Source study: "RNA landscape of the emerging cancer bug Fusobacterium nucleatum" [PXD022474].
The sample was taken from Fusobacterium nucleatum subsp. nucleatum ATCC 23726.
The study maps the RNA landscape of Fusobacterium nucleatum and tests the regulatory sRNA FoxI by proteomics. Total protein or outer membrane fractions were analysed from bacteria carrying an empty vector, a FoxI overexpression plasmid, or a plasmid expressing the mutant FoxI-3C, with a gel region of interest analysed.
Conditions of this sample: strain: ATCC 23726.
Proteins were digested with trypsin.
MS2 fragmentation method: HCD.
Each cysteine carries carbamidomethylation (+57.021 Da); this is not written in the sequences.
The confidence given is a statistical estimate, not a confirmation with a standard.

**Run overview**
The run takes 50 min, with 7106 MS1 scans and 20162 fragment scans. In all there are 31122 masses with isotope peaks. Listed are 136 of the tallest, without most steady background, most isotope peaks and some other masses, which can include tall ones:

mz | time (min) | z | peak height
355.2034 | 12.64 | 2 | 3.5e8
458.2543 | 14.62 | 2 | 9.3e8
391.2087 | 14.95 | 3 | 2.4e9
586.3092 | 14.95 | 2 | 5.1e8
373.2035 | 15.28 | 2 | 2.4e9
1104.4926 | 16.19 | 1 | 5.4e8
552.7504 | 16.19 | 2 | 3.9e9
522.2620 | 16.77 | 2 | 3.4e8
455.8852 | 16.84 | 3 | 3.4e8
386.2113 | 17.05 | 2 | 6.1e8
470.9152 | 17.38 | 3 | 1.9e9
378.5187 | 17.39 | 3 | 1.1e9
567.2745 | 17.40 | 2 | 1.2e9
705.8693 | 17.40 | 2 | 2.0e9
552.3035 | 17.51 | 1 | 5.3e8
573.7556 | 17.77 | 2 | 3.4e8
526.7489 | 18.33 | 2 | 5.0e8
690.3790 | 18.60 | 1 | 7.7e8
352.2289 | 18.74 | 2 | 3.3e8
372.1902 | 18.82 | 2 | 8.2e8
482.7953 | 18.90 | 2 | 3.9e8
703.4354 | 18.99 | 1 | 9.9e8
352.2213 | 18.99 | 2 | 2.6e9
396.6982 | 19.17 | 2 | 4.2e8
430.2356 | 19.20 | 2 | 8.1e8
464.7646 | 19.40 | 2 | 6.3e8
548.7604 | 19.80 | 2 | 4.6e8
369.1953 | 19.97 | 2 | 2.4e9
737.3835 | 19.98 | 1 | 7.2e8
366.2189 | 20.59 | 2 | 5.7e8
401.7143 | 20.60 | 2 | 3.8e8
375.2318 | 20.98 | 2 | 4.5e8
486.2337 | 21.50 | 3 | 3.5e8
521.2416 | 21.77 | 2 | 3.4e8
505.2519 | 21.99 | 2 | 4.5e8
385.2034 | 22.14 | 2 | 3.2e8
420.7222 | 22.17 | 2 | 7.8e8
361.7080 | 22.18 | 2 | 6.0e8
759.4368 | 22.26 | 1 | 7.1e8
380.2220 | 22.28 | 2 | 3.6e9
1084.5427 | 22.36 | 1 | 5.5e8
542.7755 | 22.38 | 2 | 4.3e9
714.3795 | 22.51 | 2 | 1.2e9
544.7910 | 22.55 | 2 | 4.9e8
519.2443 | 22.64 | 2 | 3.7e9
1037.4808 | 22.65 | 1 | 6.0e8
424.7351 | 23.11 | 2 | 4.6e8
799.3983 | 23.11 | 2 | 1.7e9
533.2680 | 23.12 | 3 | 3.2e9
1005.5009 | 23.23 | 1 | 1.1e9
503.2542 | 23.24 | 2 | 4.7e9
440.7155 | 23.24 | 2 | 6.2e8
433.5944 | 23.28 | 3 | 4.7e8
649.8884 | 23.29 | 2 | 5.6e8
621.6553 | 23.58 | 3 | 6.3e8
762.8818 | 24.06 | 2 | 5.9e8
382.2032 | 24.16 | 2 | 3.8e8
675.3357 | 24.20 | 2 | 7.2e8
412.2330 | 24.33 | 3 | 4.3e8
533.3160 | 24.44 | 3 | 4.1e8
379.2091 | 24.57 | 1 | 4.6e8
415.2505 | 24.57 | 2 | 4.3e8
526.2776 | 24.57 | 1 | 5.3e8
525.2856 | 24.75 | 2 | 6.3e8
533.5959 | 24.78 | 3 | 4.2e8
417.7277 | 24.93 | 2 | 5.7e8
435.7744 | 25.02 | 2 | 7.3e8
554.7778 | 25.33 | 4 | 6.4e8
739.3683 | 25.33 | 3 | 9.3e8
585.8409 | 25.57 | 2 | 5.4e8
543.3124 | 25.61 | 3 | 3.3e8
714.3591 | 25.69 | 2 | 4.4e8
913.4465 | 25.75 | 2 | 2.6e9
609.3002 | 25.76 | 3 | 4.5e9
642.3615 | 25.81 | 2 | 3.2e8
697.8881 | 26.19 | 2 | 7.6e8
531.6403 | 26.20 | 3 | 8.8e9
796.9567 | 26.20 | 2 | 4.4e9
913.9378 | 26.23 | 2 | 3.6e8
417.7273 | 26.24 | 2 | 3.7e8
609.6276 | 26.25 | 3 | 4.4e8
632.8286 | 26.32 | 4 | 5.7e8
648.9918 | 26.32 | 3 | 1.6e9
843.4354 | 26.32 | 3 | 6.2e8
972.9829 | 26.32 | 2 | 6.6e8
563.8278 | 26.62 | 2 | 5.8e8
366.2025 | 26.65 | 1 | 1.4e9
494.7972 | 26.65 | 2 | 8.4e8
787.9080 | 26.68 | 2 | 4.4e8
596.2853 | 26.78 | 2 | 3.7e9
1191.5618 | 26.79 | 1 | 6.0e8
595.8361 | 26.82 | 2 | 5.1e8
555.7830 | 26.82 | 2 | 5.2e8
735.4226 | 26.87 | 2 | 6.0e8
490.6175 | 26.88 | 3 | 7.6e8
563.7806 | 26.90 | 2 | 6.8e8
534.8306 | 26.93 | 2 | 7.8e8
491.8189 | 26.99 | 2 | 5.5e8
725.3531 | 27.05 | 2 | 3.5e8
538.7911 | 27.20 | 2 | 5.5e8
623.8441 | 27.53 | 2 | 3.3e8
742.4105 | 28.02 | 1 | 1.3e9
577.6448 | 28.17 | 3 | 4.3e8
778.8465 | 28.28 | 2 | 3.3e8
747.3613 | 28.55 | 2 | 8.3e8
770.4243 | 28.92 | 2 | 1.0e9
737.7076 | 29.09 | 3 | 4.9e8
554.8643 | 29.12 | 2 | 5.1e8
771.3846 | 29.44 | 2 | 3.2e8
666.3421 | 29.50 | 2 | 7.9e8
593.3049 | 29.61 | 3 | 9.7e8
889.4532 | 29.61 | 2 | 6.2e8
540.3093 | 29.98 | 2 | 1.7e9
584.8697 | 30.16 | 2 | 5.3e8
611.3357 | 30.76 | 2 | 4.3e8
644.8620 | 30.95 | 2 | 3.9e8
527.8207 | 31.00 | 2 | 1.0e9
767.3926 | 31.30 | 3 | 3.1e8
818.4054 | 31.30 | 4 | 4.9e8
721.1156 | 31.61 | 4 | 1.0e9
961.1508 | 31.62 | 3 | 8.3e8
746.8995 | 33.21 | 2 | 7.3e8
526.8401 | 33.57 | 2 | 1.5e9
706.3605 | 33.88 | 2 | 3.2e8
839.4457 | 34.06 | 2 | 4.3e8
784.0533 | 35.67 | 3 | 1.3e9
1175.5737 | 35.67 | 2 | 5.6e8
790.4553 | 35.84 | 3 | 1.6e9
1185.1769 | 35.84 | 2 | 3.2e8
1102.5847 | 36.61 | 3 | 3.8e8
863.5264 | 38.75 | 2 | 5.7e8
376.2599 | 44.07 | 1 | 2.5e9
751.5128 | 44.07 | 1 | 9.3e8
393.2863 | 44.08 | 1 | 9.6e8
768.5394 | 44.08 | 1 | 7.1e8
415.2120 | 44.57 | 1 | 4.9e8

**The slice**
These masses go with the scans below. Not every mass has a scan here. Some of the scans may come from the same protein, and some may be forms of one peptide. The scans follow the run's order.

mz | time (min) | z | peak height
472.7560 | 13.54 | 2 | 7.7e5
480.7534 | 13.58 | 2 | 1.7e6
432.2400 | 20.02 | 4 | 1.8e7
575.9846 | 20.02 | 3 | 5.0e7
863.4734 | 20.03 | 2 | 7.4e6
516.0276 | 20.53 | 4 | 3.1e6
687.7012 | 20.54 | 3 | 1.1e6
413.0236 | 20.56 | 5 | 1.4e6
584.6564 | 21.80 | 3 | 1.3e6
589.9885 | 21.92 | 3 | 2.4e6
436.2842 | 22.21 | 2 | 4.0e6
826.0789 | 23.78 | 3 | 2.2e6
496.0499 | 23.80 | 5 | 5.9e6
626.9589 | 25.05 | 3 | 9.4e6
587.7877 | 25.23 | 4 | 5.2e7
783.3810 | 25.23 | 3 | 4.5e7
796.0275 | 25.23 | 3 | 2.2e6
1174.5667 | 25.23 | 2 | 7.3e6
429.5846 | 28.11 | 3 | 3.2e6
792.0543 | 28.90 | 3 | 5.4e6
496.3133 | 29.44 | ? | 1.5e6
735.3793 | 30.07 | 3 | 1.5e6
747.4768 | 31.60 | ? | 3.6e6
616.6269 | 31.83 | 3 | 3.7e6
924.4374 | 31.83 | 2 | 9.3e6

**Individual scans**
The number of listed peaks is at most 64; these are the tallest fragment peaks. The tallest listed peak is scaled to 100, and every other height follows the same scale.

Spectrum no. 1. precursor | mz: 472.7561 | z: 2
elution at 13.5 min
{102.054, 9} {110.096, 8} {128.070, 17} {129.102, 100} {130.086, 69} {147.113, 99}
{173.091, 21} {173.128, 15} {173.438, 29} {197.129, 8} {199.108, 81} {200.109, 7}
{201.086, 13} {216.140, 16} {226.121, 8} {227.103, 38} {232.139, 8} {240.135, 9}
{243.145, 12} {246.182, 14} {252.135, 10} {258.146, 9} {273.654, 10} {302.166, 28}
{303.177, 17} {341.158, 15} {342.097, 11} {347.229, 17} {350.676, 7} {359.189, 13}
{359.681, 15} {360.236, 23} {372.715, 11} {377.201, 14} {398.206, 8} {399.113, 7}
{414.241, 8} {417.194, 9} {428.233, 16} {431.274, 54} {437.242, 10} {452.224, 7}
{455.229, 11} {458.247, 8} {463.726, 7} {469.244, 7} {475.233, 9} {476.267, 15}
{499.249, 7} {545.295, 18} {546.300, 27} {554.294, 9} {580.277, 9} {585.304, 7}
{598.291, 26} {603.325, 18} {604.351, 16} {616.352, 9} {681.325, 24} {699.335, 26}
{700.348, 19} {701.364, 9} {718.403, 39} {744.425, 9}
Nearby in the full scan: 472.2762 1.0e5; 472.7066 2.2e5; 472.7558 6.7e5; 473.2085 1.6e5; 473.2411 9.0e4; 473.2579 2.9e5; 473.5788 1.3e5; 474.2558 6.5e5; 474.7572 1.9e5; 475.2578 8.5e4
Fragment matches: no assignments
ID: unidentified

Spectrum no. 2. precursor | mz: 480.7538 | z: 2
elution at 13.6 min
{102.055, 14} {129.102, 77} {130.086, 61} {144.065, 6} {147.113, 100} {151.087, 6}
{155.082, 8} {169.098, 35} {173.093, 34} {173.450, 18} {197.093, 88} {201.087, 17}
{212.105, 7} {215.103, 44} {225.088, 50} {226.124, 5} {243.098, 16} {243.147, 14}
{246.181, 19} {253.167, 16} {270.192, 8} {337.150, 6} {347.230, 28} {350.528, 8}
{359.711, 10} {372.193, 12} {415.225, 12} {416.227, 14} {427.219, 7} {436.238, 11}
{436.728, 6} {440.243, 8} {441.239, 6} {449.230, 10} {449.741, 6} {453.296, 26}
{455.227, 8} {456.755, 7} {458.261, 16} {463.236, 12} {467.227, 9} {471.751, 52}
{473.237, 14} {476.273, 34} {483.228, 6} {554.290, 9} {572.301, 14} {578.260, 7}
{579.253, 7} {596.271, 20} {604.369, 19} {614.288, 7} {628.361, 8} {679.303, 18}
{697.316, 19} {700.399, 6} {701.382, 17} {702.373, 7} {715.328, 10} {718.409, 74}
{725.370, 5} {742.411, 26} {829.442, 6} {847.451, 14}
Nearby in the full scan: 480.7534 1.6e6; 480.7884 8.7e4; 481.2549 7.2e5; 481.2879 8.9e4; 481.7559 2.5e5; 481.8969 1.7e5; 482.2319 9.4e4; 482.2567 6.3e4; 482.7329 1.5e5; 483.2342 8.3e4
Fragment matches: 147.113 y_1+, 246.181 y_2+, 347.230 y_3+, 476.273 y_4+, 604.369 y_5+, 718.409 y_6+, 359.711 y_6++, 847.451 y_7+, 243.098 b_2+, 715.328 b_6+, 129.102 y_1-H2O+, 130.086 y_1-NH3+, 458.261 y_4-H2O+, 700.399 y_6-H2O+, 701.382 y_6-NH3+, 829.442 y_7-H2O+, 415.225 y_7-H2O++, 225.088 b_2-H2O+, 467.227 b_4-H2O+, 596.271 b_5-H2O+, 697.316 b_6-H2O+, 215.103 a_2+, 471.751 prec-H2O++, 243.147 internal-NK, 473.237 internal-NKET, 102.055 imm. E
ID: [Acetyl]-AENKETVK
Assignment confidence: highly likely, 90%
Other possibilities: none
Protein: Elongation factor Ts (tsf, Q8R600)

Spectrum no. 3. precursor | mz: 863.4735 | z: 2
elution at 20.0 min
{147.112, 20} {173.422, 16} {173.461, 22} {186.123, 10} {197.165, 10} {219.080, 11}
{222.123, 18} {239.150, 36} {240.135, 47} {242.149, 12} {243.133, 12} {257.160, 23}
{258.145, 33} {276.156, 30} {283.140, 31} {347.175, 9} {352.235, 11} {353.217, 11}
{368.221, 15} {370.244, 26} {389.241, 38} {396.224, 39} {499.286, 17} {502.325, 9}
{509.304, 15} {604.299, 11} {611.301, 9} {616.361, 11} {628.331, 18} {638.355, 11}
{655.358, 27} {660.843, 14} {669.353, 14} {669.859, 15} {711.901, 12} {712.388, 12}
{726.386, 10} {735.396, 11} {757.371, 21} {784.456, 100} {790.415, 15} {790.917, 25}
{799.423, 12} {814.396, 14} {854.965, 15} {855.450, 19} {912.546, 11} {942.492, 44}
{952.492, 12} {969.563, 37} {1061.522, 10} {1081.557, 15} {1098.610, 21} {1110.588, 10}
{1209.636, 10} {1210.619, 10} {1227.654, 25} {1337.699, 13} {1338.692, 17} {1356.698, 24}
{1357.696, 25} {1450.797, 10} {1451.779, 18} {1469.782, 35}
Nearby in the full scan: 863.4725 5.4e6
Fragment matches: 147.112 y_1+, 276.156 y_2+, 389.241 y_3+, 502.325 y_4+, 616.361 y_5+, 784.456 y_7+, 912.546 y_8+, 969.563 y_9+, 1098.610 y_10+, 1227.654 y_11+, 1356.698 y_12+, 1469.782 y_13+, 735.396 y_13++, 799.423 y_14++, 257.160 b_2+, 370.244 b_3+, 499.286 b_4+, 628.331 b_5+, 757.371 b_6+, 814.396 b_7+, 942.492 b_8+, 1110.588 b_10+, 1337.699 b_12+, 669.353 b_12++, 1450.797 b_13+, 790.415 b_14++, 258.145 y_2-H2O+, 1209.636 y_11-H2O+, 1210.619 y_11-NH3+, 1338.692 y_12-H2O+, 669.859 y_12-H2O++, 1451.779 y_13-H2O+, 726.386 y_13-H2O++, 790.917 y_14-NH3++, 239.150 b_2-H2O+, 240.135 b_2-NH3+, 352.235 b_3-H2O+, 353.217 b_3-NH3+, 611.301 b_5-NH3+, 604.299 b_11-NH3++, 660.843 b_12-NH3++, 854.965 prec-NH3++, 186.123 internal-GK, 242.149 internal-QL, 243.133 internal-LE, 283.140 internal-PAN, 396.224 internal-PANI, 509.304 internal-PANII, 1357.696 y_12+ M+1
ID: KQLEEEGKPANIIEK
Assignment confidence: almost certain, 99%
Other possibilities: none
Protein: Elongation factor Ts (tsf, Q8R600)

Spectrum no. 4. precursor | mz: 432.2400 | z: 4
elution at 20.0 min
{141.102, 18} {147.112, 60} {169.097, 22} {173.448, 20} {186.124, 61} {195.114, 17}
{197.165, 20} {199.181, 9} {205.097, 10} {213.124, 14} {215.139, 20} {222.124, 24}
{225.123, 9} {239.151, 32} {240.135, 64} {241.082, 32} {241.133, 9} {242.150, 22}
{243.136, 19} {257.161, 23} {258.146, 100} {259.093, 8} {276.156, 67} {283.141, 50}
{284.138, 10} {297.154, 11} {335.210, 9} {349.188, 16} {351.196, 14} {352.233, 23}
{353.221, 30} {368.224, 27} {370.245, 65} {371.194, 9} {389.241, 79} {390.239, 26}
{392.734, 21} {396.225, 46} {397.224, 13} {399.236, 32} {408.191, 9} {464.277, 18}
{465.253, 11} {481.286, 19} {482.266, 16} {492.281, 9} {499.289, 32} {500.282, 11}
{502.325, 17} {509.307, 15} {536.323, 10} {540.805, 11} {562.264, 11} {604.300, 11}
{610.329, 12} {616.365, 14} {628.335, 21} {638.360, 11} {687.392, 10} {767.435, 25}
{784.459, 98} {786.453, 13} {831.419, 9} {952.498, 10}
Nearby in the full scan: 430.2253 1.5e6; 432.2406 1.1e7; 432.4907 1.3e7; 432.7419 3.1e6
Same neutral mass as scan 3, at another charge and at about the same time. The peaks in common include that scan's b_4+, b_5+, y_1+, y_2+, y_3+, y_4+, y_5+ and y_7+.
Fragment matches: 147.112 y_1+, 276.156 y_2+, 389.241 y_3+, 502.325 y_4+, 616.365 y_5+, 784.459 y_7+, 392.734 y_7++, 257.161 b_2+, 370.245 b_3+, 499.289 b_4+, 628.335 b_5+, 258.146 y_2-H2O+, 767.435 y_7-NH3+, 540.805 y_10-H2O++, 239.151 b_2-H2O+, 240.135 b_2-NH3+, 352.233 b_3-H2O+, 353.221 b_3-NH3+, 482.266 b_4-NH3+, 604.300 b_11-NH3++, 141.102 internal-PA-CO, 169.097 internal-PA, 186.124 internal-GK, 215.139 internal-LE-CO, 225.123 internal-LE-H2O, 241.082 internal-EE-H2O, 242.150 internal-QL, 243.136 internal-LE, 259.093 internal-EE, 283.141 internal-PAN, 371.194 internal-QLE, 396.225 internal-PANI, 509.307 internal-PANII
ID: KQLEEEGKPANIIEK
Assignment confidence: almost certain, 99%
Other possibilities: none
Protein: Elongation factor Ts (tsf, Q8R600)

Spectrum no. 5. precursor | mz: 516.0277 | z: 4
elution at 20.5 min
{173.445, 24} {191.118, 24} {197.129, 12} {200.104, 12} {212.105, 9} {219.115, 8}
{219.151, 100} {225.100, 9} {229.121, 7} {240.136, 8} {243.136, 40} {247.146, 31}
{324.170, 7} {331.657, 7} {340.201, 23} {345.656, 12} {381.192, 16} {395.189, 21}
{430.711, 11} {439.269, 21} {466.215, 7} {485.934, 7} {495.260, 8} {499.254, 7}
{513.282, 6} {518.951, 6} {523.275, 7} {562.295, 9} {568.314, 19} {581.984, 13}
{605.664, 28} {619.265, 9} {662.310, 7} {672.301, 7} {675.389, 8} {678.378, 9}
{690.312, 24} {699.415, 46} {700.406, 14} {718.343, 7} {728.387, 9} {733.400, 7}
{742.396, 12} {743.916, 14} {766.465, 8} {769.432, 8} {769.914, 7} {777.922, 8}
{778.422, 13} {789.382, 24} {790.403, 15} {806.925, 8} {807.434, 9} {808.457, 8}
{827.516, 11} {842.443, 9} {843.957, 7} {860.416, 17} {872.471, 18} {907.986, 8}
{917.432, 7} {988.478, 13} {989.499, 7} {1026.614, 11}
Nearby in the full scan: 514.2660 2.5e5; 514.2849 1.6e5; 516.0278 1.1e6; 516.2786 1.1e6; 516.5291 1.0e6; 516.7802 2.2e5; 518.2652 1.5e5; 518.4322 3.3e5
Fragment matches: 699.415 y_6+, 827.516 y_7+, 1026.614 y_9+, 675.389 y_12++, 743.916 y_13++, 843.957 y_15++, 872.471 y_16++, 581.984 y_16+++, 907.986 y_17++, 605.664 y_17+++, 247.146 b_2+, 243.136 y_2-H2O+, 842.443 b_16-H2O++, 219.151 a_2+, 200.104 internal-AGA, 324.170 internal-SHV, 340.201 internal-KPN, 439.269 internal-PNKV, 568.314 internal-PNKVE
ID: VFAGAEHSHVAQKPNKVEL
Assignment confidence: highly likely, 90%
Other possibilities: none
Protein: Large ribosomal subunit protein uL13 (rplM, D5R9X0)

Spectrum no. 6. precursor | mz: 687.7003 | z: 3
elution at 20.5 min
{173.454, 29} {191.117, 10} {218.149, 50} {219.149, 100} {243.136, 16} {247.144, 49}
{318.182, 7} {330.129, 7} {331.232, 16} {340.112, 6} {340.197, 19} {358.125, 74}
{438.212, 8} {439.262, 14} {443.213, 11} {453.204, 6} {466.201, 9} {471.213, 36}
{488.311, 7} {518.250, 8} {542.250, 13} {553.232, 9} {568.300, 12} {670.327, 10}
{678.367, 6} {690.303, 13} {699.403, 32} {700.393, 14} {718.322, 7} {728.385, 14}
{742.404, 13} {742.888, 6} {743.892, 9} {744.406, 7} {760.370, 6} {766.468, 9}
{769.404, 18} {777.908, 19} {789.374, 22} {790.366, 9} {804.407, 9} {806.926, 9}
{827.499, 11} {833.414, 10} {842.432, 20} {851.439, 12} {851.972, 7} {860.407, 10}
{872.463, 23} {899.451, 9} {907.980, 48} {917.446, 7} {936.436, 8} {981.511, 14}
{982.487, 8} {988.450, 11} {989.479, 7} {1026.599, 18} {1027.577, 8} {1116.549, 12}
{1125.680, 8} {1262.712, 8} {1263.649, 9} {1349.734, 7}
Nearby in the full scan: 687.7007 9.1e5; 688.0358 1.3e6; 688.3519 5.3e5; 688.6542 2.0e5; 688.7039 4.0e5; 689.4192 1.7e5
The same neutral mass as scan 5, in a different charge state and at about the same time. The peaks in common include scan 5's b_2+, y_6+, y_7+, y_9+, y_16++ and y_17++.
Fragment matches: 488.311 y_4+, 699.403 y_6+, 827.499 y_7+, 1026.599 y_9+, 1125.680 y_10+, 1262.712 y_11+, 1349.734 y_12+, 872.463 y_16++, 907.980 y_17++, 981.511 y_18++, 247.144 b_2+, 318.182 b_3+, 936.436 b_9+, 518.250 b_10++, 851.439 b_16++, 243.136 y_2-H2O+, 899.451 y_17-NH3++, 842.432 b_16-H2O++, 219.149 a_2+, 340.197 internal-KPN
ID: VFAGAEHSHVAQKPNKVEL
Assignment confidence: almost certain, 99%
Other possibilities: none
Protein: Large ribosomal subunit protein uL13 (rplM, D5R9X0)

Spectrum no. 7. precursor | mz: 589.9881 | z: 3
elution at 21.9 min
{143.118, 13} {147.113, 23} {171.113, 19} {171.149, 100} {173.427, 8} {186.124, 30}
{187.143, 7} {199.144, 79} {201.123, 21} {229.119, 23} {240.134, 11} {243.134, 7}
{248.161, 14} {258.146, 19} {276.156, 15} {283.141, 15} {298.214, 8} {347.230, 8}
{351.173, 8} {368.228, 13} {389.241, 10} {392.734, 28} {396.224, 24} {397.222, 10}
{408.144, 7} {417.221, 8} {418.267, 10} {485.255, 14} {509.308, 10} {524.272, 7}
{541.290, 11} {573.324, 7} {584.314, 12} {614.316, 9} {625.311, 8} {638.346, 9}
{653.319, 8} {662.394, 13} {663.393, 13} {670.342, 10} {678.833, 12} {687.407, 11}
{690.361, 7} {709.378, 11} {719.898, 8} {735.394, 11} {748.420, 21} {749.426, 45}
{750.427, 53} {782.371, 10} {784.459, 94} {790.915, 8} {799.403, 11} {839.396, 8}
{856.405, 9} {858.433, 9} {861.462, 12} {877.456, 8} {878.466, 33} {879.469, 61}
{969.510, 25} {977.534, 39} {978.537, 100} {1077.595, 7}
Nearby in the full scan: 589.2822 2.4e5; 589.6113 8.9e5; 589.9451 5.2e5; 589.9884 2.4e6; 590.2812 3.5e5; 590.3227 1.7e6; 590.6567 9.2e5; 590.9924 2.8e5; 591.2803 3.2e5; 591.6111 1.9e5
Compared with scan 3, the neutral mass is about 42.01 Da heavier. The peaks in common include that scan's y_1+, y_2+, y_3+, y_7+ and y_13++. Moved by the same mass, divided by the ion's charge: that scan's b_4+ to 541.290, b_5+ to 670.342, b_7+ to 856.405, b_12++ to 690.361.
Fragment matches: 147.113 y_1+, 276.156 y_2+, 389.241 y_3+, 687.407 y_6+, 784.459 y_7+, 392.734 y_7++, 735.394 y_13++, 171.113 b_1+, 541.290 b_4+, 670.342 b_5+, 856.405 b_7+, 690.361 b_12++, 258.146 y_2-H2O+, 790.915 y_14-NH3++, 524.272 b_4-NH3+, 653.319 b_5-NH3+, 782.371 b_6-NH3+, 625.311 b_11-NH3++, 143.118 a_1+, 584.314 prec-NH3+++, 283.141 internal-PAN, 396.224 internal-PANI, 509.308 internal-PANII
ID: [Acetyl]-KQLEEEGKPANIIEK
Assignment confidence: highly likely, 90%
Other possibilities: none
Protein: Elongation factor Ts (tsf, Q8R600)

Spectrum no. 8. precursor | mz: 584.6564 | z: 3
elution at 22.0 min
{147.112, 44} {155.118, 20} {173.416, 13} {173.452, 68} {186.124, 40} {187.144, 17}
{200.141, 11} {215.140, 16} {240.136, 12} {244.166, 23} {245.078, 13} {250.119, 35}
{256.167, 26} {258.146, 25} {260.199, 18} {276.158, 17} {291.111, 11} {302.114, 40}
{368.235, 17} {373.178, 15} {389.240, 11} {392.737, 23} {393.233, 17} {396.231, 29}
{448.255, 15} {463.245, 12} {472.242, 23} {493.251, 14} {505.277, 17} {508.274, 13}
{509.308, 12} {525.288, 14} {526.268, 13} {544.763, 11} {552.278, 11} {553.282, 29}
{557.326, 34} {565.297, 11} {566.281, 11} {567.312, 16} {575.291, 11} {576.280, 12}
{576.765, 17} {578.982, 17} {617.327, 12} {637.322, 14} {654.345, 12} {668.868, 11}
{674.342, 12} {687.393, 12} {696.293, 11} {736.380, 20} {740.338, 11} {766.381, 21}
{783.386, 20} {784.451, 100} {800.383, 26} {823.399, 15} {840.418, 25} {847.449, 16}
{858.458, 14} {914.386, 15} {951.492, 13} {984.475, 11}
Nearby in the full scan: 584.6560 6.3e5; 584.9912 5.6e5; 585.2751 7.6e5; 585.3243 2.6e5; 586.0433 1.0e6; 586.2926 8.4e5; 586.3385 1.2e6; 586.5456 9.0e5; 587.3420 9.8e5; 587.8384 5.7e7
Relative to scan 3, the neutral mass is about 26.01 Da heavier. The peaks in common include scan 3's y_1+, y_2+, y_3+ and y_7+. Moved by the same mass: scan 3's b_5+ to 654.345, b_6+ to 783.386, b_7+ to 840.418.
Fragment matches: 147.112 y_1+, 276.158 y_2+, 389.240 y_3+, 687.393 y_6+, 784.451 y_7+, 392.737 y_7++, 155.118 b_1+, 654.345 b_5+, 783.386 b_6+, 840.418 b_7+, 258.146 y_2-H2O+, 508.274 b_4-NH3+, 637.322 b_5-NH3+, 823.399 b_7-NH3+, 951.492 b_8-NH3+, 578.982 prec-NH3+++, 509.308 internal-PANII
ID: [Delta:H(2)C(2)]-KQLEEEGKPANIIEK
Assignment confidence: more likely than not, 80%
Other possibilities: none
Protein: Elongation factor Ts (tsf, Q8R600), if the peptide is right

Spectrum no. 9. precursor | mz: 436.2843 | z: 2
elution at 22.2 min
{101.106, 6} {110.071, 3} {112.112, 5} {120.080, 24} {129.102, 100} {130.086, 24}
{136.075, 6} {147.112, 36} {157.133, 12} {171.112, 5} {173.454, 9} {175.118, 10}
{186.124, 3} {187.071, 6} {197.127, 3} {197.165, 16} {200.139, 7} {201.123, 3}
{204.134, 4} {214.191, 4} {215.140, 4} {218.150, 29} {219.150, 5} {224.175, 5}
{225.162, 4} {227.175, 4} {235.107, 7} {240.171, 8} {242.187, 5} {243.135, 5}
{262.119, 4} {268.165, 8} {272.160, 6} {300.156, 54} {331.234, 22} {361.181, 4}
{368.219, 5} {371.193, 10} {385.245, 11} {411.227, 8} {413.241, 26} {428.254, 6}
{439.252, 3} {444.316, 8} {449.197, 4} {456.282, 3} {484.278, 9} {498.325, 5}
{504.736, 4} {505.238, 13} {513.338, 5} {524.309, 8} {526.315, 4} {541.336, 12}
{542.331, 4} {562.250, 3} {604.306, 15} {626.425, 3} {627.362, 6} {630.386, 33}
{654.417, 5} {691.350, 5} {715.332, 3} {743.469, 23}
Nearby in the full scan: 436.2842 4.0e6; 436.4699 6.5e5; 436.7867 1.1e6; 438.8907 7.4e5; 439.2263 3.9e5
Fragment matches: 147.112 y_1+, 218.150 y_2+, 331.234 y_3+, 444.316 y_4+, 630.386 y_6+, 743.469 y_7+, 242.187 b_2+, 428.254 b_4+, 541.336 b_5+, 654.417 b_6+, 129.102 y_1-H2O+, 130.086 y_1-NH3+, 200.139 y_2-H2O+, 201.123 y_2-NH3+, 224.175 b_2-H2O+, 225.162 b_2-NH3+, 411.227 b_4-NH3+, 524.309 b_5-NH3+, 101.106 a_1+, 214.191 a_2+, 513.338 a_5+, 626.425 a_6+, 300.156 internal-LGE, 413.241 internal-LGEI
ID: KLGEILAK
Assignment confidence: almost certain, 99%
Other possibilities: none
Protein: Large ribosomal subunit protein uL13 (rplM, D5R9X0)

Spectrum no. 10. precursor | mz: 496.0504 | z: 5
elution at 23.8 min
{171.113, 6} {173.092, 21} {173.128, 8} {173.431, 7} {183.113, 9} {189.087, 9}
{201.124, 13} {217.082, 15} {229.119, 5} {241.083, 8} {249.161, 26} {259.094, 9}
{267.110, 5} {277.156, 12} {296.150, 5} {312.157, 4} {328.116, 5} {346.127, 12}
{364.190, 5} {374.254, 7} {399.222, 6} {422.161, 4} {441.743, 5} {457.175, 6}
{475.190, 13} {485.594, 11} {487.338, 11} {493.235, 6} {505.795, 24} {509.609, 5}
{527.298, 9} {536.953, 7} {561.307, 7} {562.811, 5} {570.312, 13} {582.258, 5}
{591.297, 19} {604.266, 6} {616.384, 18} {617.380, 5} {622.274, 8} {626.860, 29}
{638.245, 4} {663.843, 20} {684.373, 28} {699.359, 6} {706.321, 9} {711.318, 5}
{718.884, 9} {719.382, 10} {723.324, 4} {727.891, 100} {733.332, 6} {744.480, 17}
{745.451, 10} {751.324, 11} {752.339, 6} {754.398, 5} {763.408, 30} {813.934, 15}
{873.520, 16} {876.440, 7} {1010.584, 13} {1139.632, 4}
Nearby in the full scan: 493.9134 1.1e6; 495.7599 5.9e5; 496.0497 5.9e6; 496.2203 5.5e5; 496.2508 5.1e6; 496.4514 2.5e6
Fragment matches: 374.254 y_3+, 487.338 y_4+, 616.384 y_5+, 744.480 y_6+, 873.520 y_7+, 1010.584 y_8+, 505.795 y_8++, 1139.632 y_9+, 570.312 y_9++, 626.860 y_10++, 684.373 y_11++, 727.891 y_12++, 485.594 y_12+++, 763.408 y_13++, 813.934 y_14++, 277.156 b_2+, 364.190 b_3+, 493.235 b_4+, 622.274 b_5+, 751.324 b_6+, 561.307 y_9-H2O++, 718.884 y_12-H2O++, 719.382 y_12-NH3++, 754.398 y_13-H2O++, 604.266 b_5-H2O+, 249.161 a_2+, 723.324 a_6+, 173.092 internal-TA, 173.128 internal-LS-CO, 183.113 internal-LS-H2O, 189.087 internal-SE-CO, 201.124 internal-LS, 217.082 internal-SE, 229.119 internal-EV, 241.083 internal-EE-H2O, 259.094 internal-EE, 267.110 internal-EH, 328.116 internal-SEE-H2O, 346.127 internal-SEE
ID: YLSEEEVTASDLEHEKEIARK
Assignment confidence: almost certain, 99%
Other possibilities: none
Protein: Elongation factor Ts (tsf, Q8R600)

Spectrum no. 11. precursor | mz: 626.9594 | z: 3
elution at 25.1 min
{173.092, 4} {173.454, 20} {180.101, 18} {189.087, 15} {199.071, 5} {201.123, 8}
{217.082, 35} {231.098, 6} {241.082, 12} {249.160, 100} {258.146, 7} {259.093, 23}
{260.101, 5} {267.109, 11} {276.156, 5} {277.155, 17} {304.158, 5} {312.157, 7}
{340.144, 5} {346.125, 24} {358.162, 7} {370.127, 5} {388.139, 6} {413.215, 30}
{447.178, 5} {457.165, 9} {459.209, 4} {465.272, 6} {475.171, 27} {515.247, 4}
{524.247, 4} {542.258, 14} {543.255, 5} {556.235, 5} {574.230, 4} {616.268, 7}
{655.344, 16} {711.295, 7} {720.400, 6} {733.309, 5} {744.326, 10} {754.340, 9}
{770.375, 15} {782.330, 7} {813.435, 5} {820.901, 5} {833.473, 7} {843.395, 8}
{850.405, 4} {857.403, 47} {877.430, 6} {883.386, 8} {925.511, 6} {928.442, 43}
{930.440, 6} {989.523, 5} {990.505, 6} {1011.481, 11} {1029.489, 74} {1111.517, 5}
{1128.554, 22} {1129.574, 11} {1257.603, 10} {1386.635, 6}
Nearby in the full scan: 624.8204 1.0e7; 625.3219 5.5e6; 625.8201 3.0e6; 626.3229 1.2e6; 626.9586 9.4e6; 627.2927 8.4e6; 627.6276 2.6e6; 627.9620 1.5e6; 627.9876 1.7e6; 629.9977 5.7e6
Against scan 10, this peptide measures about 597.36 Da lighter. Recurring here: that scan's b_2+. Shifted by that mass, divided by the ion's charge: scan 10's y_7+ to 276.156 (y_2+ here), y_8+ to 413.215 (y_3+ here), y_14++ to 515.247 (y_9++ here).
Fragment matches: 276.156 y_2+, 413.215 y_3+, 542.258 y_4+, 655.344 y_5+, 770.375 y_6+, 857.403 y_7+, 928.442 y_8+, 1029.489 y_9+, 515.247 y_9++, 1128.554 y_10+, 1257.603 y_11+, 1386.635 y_12+, 277.155 b_2+, 258.146 y_2-H2O+, 524.247 y_4-H2O+, 1011.481 y_9-H2O+, 1111.517 y_10-NH3+, 733.309 b_6-H2O+, 249.160 a_2+, 173.092 internal-TA, 189.087 internal-SE-CO, 199.071 internal-SE-H2O, 201.123 internal-LS, 217.082 internal-SE, 231.098 internal-EE-CO, 241.082 internal-EE-H2O, 259.093 internal-EE, 267.109 internal-EH, 346.125 internal-SEE, 358.162 internal-EEV, 370.127 internal-EEE-H2O, 388.139 internal-EEE, 459.209 internal-LSEE, 475.171 internal-SEEE
ID: YLSEEEVTASDLEHEK
Assignment confidence: almost certain, 99%
Other possibilities: none
Protein: Elongation factor Ts (tsf, Q8R600)

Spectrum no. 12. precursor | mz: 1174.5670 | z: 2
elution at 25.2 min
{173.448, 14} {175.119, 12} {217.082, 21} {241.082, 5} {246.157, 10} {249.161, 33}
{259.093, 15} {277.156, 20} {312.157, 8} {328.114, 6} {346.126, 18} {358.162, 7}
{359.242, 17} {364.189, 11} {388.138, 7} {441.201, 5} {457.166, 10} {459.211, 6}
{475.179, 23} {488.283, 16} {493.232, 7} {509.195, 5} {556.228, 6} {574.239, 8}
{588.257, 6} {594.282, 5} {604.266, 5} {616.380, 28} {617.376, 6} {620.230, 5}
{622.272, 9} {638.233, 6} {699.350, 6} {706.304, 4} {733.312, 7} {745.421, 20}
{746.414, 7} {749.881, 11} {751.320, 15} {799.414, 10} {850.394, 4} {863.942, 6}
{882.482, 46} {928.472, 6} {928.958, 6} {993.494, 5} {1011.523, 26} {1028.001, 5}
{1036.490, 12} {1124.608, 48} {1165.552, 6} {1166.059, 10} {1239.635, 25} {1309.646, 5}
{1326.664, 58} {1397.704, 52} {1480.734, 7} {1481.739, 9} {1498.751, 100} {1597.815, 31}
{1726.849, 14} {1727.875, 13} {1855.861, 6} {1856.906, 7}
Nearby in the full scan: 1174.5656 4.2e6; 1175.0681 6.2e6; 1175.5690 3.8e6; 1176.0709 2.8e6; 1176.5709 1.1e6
Relative to scan 10, the neutral mass is about 128.10 Da lighter. Shared peaks include that scan's b_2+, b_3+, b_4+, b_5+ and b_6+. Shifted by that mass: scan 10's y_3+ to 246.157 (y_2+ here), y_4+ to 359.242 (y_3+ here), y_5+ to 488.283 (y_4+ here), y_6+ to 616.380 (y_5+ here), y_7+ to 745.421 (y_6+ here).
Fragment matches: 175.119 y_1+, 246.157 y_2+, 359.242 y_3+, 488.283 y_4+, 616.380 y_5+, 745.421 y_6+, 882.482 y_7+, 1011.523 y_8+, 1124.608 y_9+, 1239.635 y_10+, 1326.664 y_11+, 1397.704 y_12+, 699.350 y_12++, 1498.751 y_13+, 749.881 y_13++, 1597.815 y_14+, 799.414 y_14++, 1726.849 y_15+, 863.942 y_15++, 928.472 y_16++, 1036.490 y_18++, 277.156 b_2+, 364.189 b_3+, 493.232 b_4+, 622.272 b_5+, 751.320 b_6+, 850.394 b_7+, 1309.646 y_11-NH3+, 1480.734 y_13-H2O+, 1481.739 y_13-NH3+, 604.266 b_5-H2O+, 733.312 b_6-H2O+, 249.161 a_2+, 594.282 a_5+, 1165.552 prec-H2O++, 1166.059 prec-NH3++, 217.082 internal-SE, 241.082 internal-EE-H2O, 259.093 internal-EE, 328.114 internal-SEE-H2O, 346.126 internal-SEE, 358.162 internal-EEV, 388.138 internal-EEE, 459.211 internal-LSEE
ID: YLSEEEVTASDLEHEKEIAR
Assignment confidence: almost certain, 99%
Other possibilities: none
Protein: Elongation factor Ts (tsf, Q8R600)

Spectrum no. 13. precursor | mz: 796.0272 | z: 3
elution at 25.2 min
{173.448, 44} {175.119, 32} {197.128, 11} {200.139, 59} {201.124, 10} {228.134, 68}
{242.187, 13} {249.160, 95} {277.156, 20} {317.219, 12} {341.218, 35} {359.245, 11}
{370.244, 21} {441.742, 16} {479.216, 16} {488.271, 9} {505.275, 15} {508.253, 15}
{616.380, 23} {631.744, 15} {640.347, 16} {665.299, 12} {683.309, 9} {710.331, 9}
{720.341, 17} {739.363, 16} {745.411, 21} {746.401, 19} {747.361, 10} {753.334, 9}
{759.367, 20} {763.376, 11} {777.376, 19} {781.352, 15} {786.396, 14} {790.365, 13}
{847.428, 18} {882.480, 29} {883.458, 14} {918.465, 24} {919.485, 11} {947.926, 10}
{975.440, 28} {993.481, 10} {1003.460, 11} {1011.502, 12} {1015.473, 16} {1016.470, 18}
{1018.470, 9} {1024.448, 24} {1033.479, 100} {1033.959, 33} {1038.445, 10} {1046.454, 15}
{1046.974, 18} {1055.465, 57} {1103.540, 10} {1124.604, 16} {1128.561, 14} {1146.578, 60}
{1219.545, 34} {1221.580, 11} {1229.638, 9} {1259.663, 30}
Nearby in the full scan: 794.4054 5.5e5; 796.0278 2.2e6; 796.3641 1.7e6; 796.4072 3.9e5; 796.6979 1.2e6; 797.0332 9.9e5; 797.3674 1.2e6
Fragment matches: 175.119 y_1+, 359.245 y_3+, 616.380 y_5+, 745.411 y_6+, 882.480 y_7+, 441.742 y_7++, 1011.502 y_8+, 1124.604 y_9+, 1055.465 y_18++, 277.156 b_2+, 1046.454 y_18-H2O++, 249.160 a_2+, 790.365 prec-NH3+++
ID: YLSEEEVTASDLEHEKEIAR with a calcium ion in place of two protons (+37.947 Da); the site is not settled
Assignment confidence: about even, 40%
Other possibilities: none
Protein: Elongation factor Ts (tsf, Q8R600), if the peptide is right

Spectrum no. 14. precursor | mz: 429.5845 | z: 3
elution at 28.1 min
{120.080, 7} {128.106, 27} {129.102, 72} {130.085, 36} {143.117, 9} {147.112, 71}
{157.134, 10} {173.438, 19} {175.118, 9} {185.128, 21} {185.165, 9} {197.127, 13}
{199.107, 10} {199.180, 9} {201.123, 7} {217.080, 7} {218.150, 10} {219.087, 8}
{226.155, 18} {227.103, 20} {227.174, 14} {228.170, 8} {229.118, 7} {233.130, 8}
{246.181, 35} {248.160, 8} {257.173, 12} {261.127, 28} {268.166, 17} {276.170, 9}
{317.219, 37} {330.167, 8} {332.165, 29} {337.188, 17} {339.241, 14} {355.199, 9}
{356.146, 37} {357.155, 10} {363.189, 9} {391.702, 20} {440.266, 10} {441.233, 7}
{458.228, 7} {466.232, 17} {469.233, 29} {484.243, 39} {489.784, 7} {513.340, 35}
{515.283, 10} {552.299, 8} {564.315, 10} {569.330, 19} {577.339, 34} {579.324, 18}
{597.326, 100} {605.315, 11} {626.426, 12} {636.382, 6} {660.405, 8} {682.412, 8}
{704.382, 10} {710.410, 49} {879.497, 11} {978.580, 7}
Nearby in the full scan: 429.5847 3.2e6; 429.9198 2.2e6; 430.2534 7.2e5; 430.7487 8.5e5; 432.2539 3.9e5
Fragment matches: 147.112 y_1+, 246.181 y_2+, 317.219 y_3+, 577.339 y_5+, 226.155 b_2+, 355.199 b_3+, 484.243 b_4+, 597.326 b_5+, 710.410 b_6+, 129.102 y_1-H2O+, 130.085 y_1-NH3+, 228.170 y_2-H2O+, 513.340 y_5-CH4SO+, 626.426 y_6-CH4SO+, 337.188 b_3-H2O+, 466.232 b_4-H2O+, 569.330 a_5+, 682.412 a_6+, 157.134 internal-LA-CO, 185.128 internal-LA, 199.107 internal-PE-CO, 199.180 internal-LL-CO, 227.103 internal-PE, 227.174 internal-LL, 233.130 internal-LM[Oxidation]-CO, 261.127 internal-LM[Oxidation], 332.165 internal-M[Oxidation]LA, 356.146 internal-PEE, 469.233 internal-PEEL
ID: KPEELLM[Oxidation]LAVK
Assignment confidence: almost certain, 99%
Other possibilities: none
Protein: Large ribosomal subunit protein uL13 (rplM, D5R9X0)

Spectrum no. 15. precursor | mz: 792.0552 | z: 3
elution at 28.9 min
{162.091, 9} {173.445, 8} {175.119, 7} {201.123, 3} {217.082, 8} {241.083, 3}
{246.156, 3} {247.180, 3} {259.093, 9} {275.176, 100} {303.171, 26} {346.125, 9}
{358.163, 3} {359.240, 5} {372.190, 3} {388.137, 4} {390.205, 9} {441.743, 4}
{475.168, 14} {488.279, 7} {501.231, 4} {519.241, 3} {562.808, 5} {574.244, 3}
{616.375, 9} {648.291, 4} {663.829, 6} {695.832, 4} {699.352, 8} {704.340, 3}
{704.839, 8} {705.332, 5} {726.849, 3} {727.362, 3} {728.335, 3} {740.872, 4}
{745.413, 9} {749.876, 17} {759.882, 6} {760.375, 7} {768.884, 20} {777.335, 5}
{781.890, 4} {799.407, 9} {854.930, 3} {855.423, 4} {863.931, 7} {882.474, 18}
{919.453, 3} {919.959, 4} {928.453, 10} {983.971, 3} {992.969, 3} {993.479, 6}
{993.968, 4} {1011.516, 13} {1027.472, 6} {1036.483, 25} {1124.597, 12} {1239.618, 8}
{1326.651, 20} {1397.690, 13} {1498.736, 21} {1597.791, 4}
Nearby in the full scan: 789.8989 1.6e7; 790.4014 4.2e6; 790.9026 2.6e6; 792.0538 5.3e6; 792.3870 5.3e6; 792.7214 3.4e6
Relative to scan 12, the neutral mass is about 26.02 Da heavier. Recurring here: that scan's y_12++, y_13+, y_13++, y_14+, y_14++, y_15++, y_16++ and y_18++. Shifted by that mass: that scan's b_3+ to 390.205, b_5+ to 648.291, b_6+ to 777.335.
Fragment matches: 175.119 y_1+, 246.156 y_2+, 359.240 y_3+, 488.279 y_4+, 616.375 y_5+, 745.413 y_6+, 882.474 y_7+, 441.743 y_7++, 1011.516 y_8+, 1124.597 y_9+, 562.808 y_9++, 1239.618 y_10+, 1326.651 y_11+, 663.829 y_11++, 1397.690 y_12+, 699.352 y_12++, 1498.736 y_13+, 749.876 y_13++, 1597.791 y_14+, 799.407 y_14++, 863.931 y_15++, 928.453 y_16++, 992.969 y_17++, 1036.483 y_18++, 303.171 b_2+, 390.205 b_3+, 519.241 b_4+, 648.291 b_5+, 777.335 b_6+, 740.872 y_13-H2O++, 854.930 y_15-H2O++, 855.423 y_15-NH3++, 919.453 y_16-H2O++, 983.971 y_17-H2O++, 1027.472 y_18-H2O++, 372.190 b_3-H2O+, 501.231 b_4-H2O+, 162.091 a_1+, 275.176 a_2+, 201.123 internal-LS, 217.082 internal-SE, 259.093 internal-EE, 346.125 internal-SEE, 475.168 internal-SEEE, 919.959 y_16-H2O++ M+1, 993.479 y_17++ M+1
ID: [Delta:H(2)C(2)]-YLSEEEVTASDLEHEKEIAR
Assignment confidence: highly likely, 85%
Other possibilities: none
Protein: Elongation factor Ts (tsf, Q8R600)

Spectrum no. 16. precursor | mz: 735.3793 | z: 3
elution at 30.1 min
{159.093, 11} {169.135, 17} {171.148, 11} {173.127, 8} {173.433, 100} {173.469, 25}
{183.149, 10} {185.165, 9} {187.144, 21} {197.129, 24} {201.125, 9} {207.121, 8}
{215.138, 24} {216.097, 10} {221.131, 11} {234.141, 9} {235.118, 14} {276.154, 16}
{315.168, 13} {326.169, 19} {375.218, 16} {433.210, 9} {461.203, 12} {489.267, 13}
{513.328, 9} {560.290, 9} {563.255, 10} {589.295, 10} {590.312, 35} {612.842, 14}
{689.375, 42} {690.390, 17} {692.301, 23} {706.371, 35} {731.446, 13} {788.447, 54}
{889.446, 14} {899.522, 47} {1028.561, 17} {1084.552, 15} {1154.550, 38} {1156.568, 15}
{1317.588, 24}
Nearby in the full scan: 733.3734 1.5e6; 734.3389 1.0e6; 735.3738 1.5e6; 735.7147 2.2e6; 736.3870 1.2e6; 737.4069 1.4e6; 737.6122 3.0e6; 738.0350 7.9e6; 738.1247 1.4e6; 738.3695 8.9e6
Fragment matches: 276.154 y_2+, 375.218 y_3+, 489.267 y_4+, 590.312 y_5+, 689.375 y_6+, 788.447 y_7+, 215.138 b_2+, 1154.550 b_11+, 1317.588 b_12+, 197.129 b_2-H2O+, 187.144 a_2+
ID: LTFTPHIDGGDYVVVTNVEK
Assignment confidence: about even, 45%
Other possibilities: ITFTPHIDGGDYVVVTNVEK, about even, 45%
Protein: Large ribosomal subunit protein uL13 (rplM, D5R9X0)

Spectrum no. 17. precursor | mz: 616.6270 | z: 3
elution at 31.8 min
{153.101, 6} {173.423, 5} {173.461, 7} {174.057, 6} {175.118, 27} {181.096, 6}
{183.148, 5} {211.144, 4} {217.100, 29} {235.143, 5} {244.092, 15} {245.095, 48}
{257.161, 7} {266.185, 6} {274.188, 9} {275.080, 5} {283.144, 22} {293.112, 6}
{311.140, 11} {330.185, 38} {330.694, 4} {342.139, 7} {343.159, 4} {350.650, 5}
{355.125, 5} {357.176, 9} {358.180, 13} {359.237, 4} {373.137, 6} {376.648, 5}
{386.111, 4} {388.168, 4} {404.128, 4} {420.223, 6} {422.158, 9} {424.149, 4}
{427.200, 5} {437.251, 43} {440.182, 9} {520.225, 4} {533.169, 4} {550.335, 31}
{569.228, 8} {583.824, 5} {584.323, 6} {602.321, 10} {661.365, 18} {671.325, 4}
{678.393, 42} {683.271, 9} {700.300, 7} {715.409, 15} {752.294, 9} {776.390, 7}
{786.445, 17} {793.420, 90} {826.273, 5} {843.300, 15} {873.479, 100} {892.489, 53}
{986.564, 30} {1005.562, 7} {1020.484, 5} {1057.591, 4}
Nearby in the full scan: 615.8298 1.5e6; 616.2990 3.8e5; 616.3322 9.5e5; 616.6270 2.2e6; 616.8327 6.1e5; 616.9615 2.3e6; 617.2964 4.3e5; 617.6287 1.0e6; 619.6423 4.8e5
Fragment matches: 175.118 y_1+, 274.188 y_2+, 437.251 y_3+, 550.335 y_4+, 678.393 y_5+, 793.420 y_6+, 892.489 y_7+, 311.140 b_2+, 440.182 b_3+, 569.228 b_4+, 683.271 b_5+, 843.300 b_6+, 257.161 y_2-NH3+, 420.223 y_3-NH3+, 661.365 y_5-NH3+, 776.390 y_6-NH3+, 826.273 b_6-NH3+, 283.144 a_2+, 244.092 internal-EN, 275.080 internal-NC, 293.112 internal-YE, 343.159 internal-VDQ, 355.125 internal-EEN-H2O, 357.176 internal-DQI, 373.137 internal-EEN, 388.168 internal-NCL, 422.158 internal-YEE, 533.169 internal-EENC
ID: FYEENCLVDQIYVR
Assignment confidence: almost certain, 99%
Other possibilities: none
Protein: Elongation factor Ts (tsf, Q8R600)

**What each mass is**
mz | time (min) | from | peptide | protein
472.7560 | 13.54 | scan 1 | unassigned | -
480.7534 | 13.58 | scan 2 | [Acetyl]-AENKETVK | tsf
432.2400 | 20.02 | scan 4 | KQLEEEGKPANIIEK | tsf
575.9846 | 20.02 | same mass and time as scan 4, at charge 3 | KQLEEEGKPANIIEK | tsf
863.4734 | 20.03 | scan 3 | KQLEEEGKPANIIEK | tsf
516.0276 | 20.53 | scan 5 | VFAGAEHSHVAQKPNKVEL | rplM
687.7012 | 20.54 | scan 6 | VFAGAEHSHVAQKPNKVEL | rplM
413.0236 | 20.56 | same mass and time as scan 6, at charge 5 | VFAGAEHSHVAQKPNKVEL | rplM
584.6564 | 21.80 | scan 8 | [Delta:H(2)C(2)]-KQLEEEGKPANIIEK (uncertain) | tsf, if the peptide is right
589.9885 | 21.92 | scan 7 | [Acetyl]-KQLEEEGKPANIIEK | tsf
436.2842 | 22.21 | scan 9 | KLGEILAK | rplM
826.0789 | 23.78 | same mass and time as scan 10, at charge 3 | YLSEEEVTASDLEHEKEIARK | tsf
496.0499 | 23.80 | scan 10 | YLSEEEVTASDLEHEKEIARK | tsf
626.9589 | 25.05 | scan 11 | YLSEEEVTASDLEHEK | tsf
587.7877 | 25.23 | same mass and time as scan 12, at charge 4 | YLSEEEVTASDLEHEKEIAR | tsf
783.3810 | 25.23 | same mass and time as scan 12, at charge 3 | YLSEEEVTASDLEHEKEIAR | tsf
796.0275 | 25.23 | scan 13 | YLSEEEVTASDLEHEKEIAR and a calcium ion in place of two protons (+37.947 Da), position not fixed by the fragments (only a guess) | tsf, if the peptide is right
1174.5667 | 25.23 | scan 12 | YLSEEEVTASDLEHEKEIAR | tsf
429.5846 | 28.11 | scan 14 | KPEELLM[Oxidation]LAVK | rplM
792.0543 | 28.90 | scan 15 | [Delta:H(2)C(2)]-YLSEEEVTASDLEHEKEIAR | tsf
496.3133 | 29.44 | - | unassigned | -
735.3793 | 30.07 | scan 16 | LTFTPHIDGGDYVVVTNVEK (I or L uncertain) | rplM
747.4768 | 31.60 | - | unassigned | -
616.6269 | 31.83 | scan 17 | FYEENCLVDQIYVR | tsf
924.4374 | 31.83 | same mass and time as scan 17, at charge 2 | FYEENCLVDQIYVR | tsf

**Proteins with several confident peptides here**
- Scans 2, 3, 4, 7, 10, 11, 12, 15 and 17: 6 peptides of Elongation factor Ts (tsf, Q8R600). These scans cover residues 196-230 and 239-260 of its 297 residues. Scans 8 and 13 may belong here too.
- Scans 5, 6, 9, 14 and 16: 4 peptides of Large ribosomal subunit protein uL13 (rplM, D5R9X0). These scans cover residues 44-63, 90-108 and 126-144 of its 144 residues.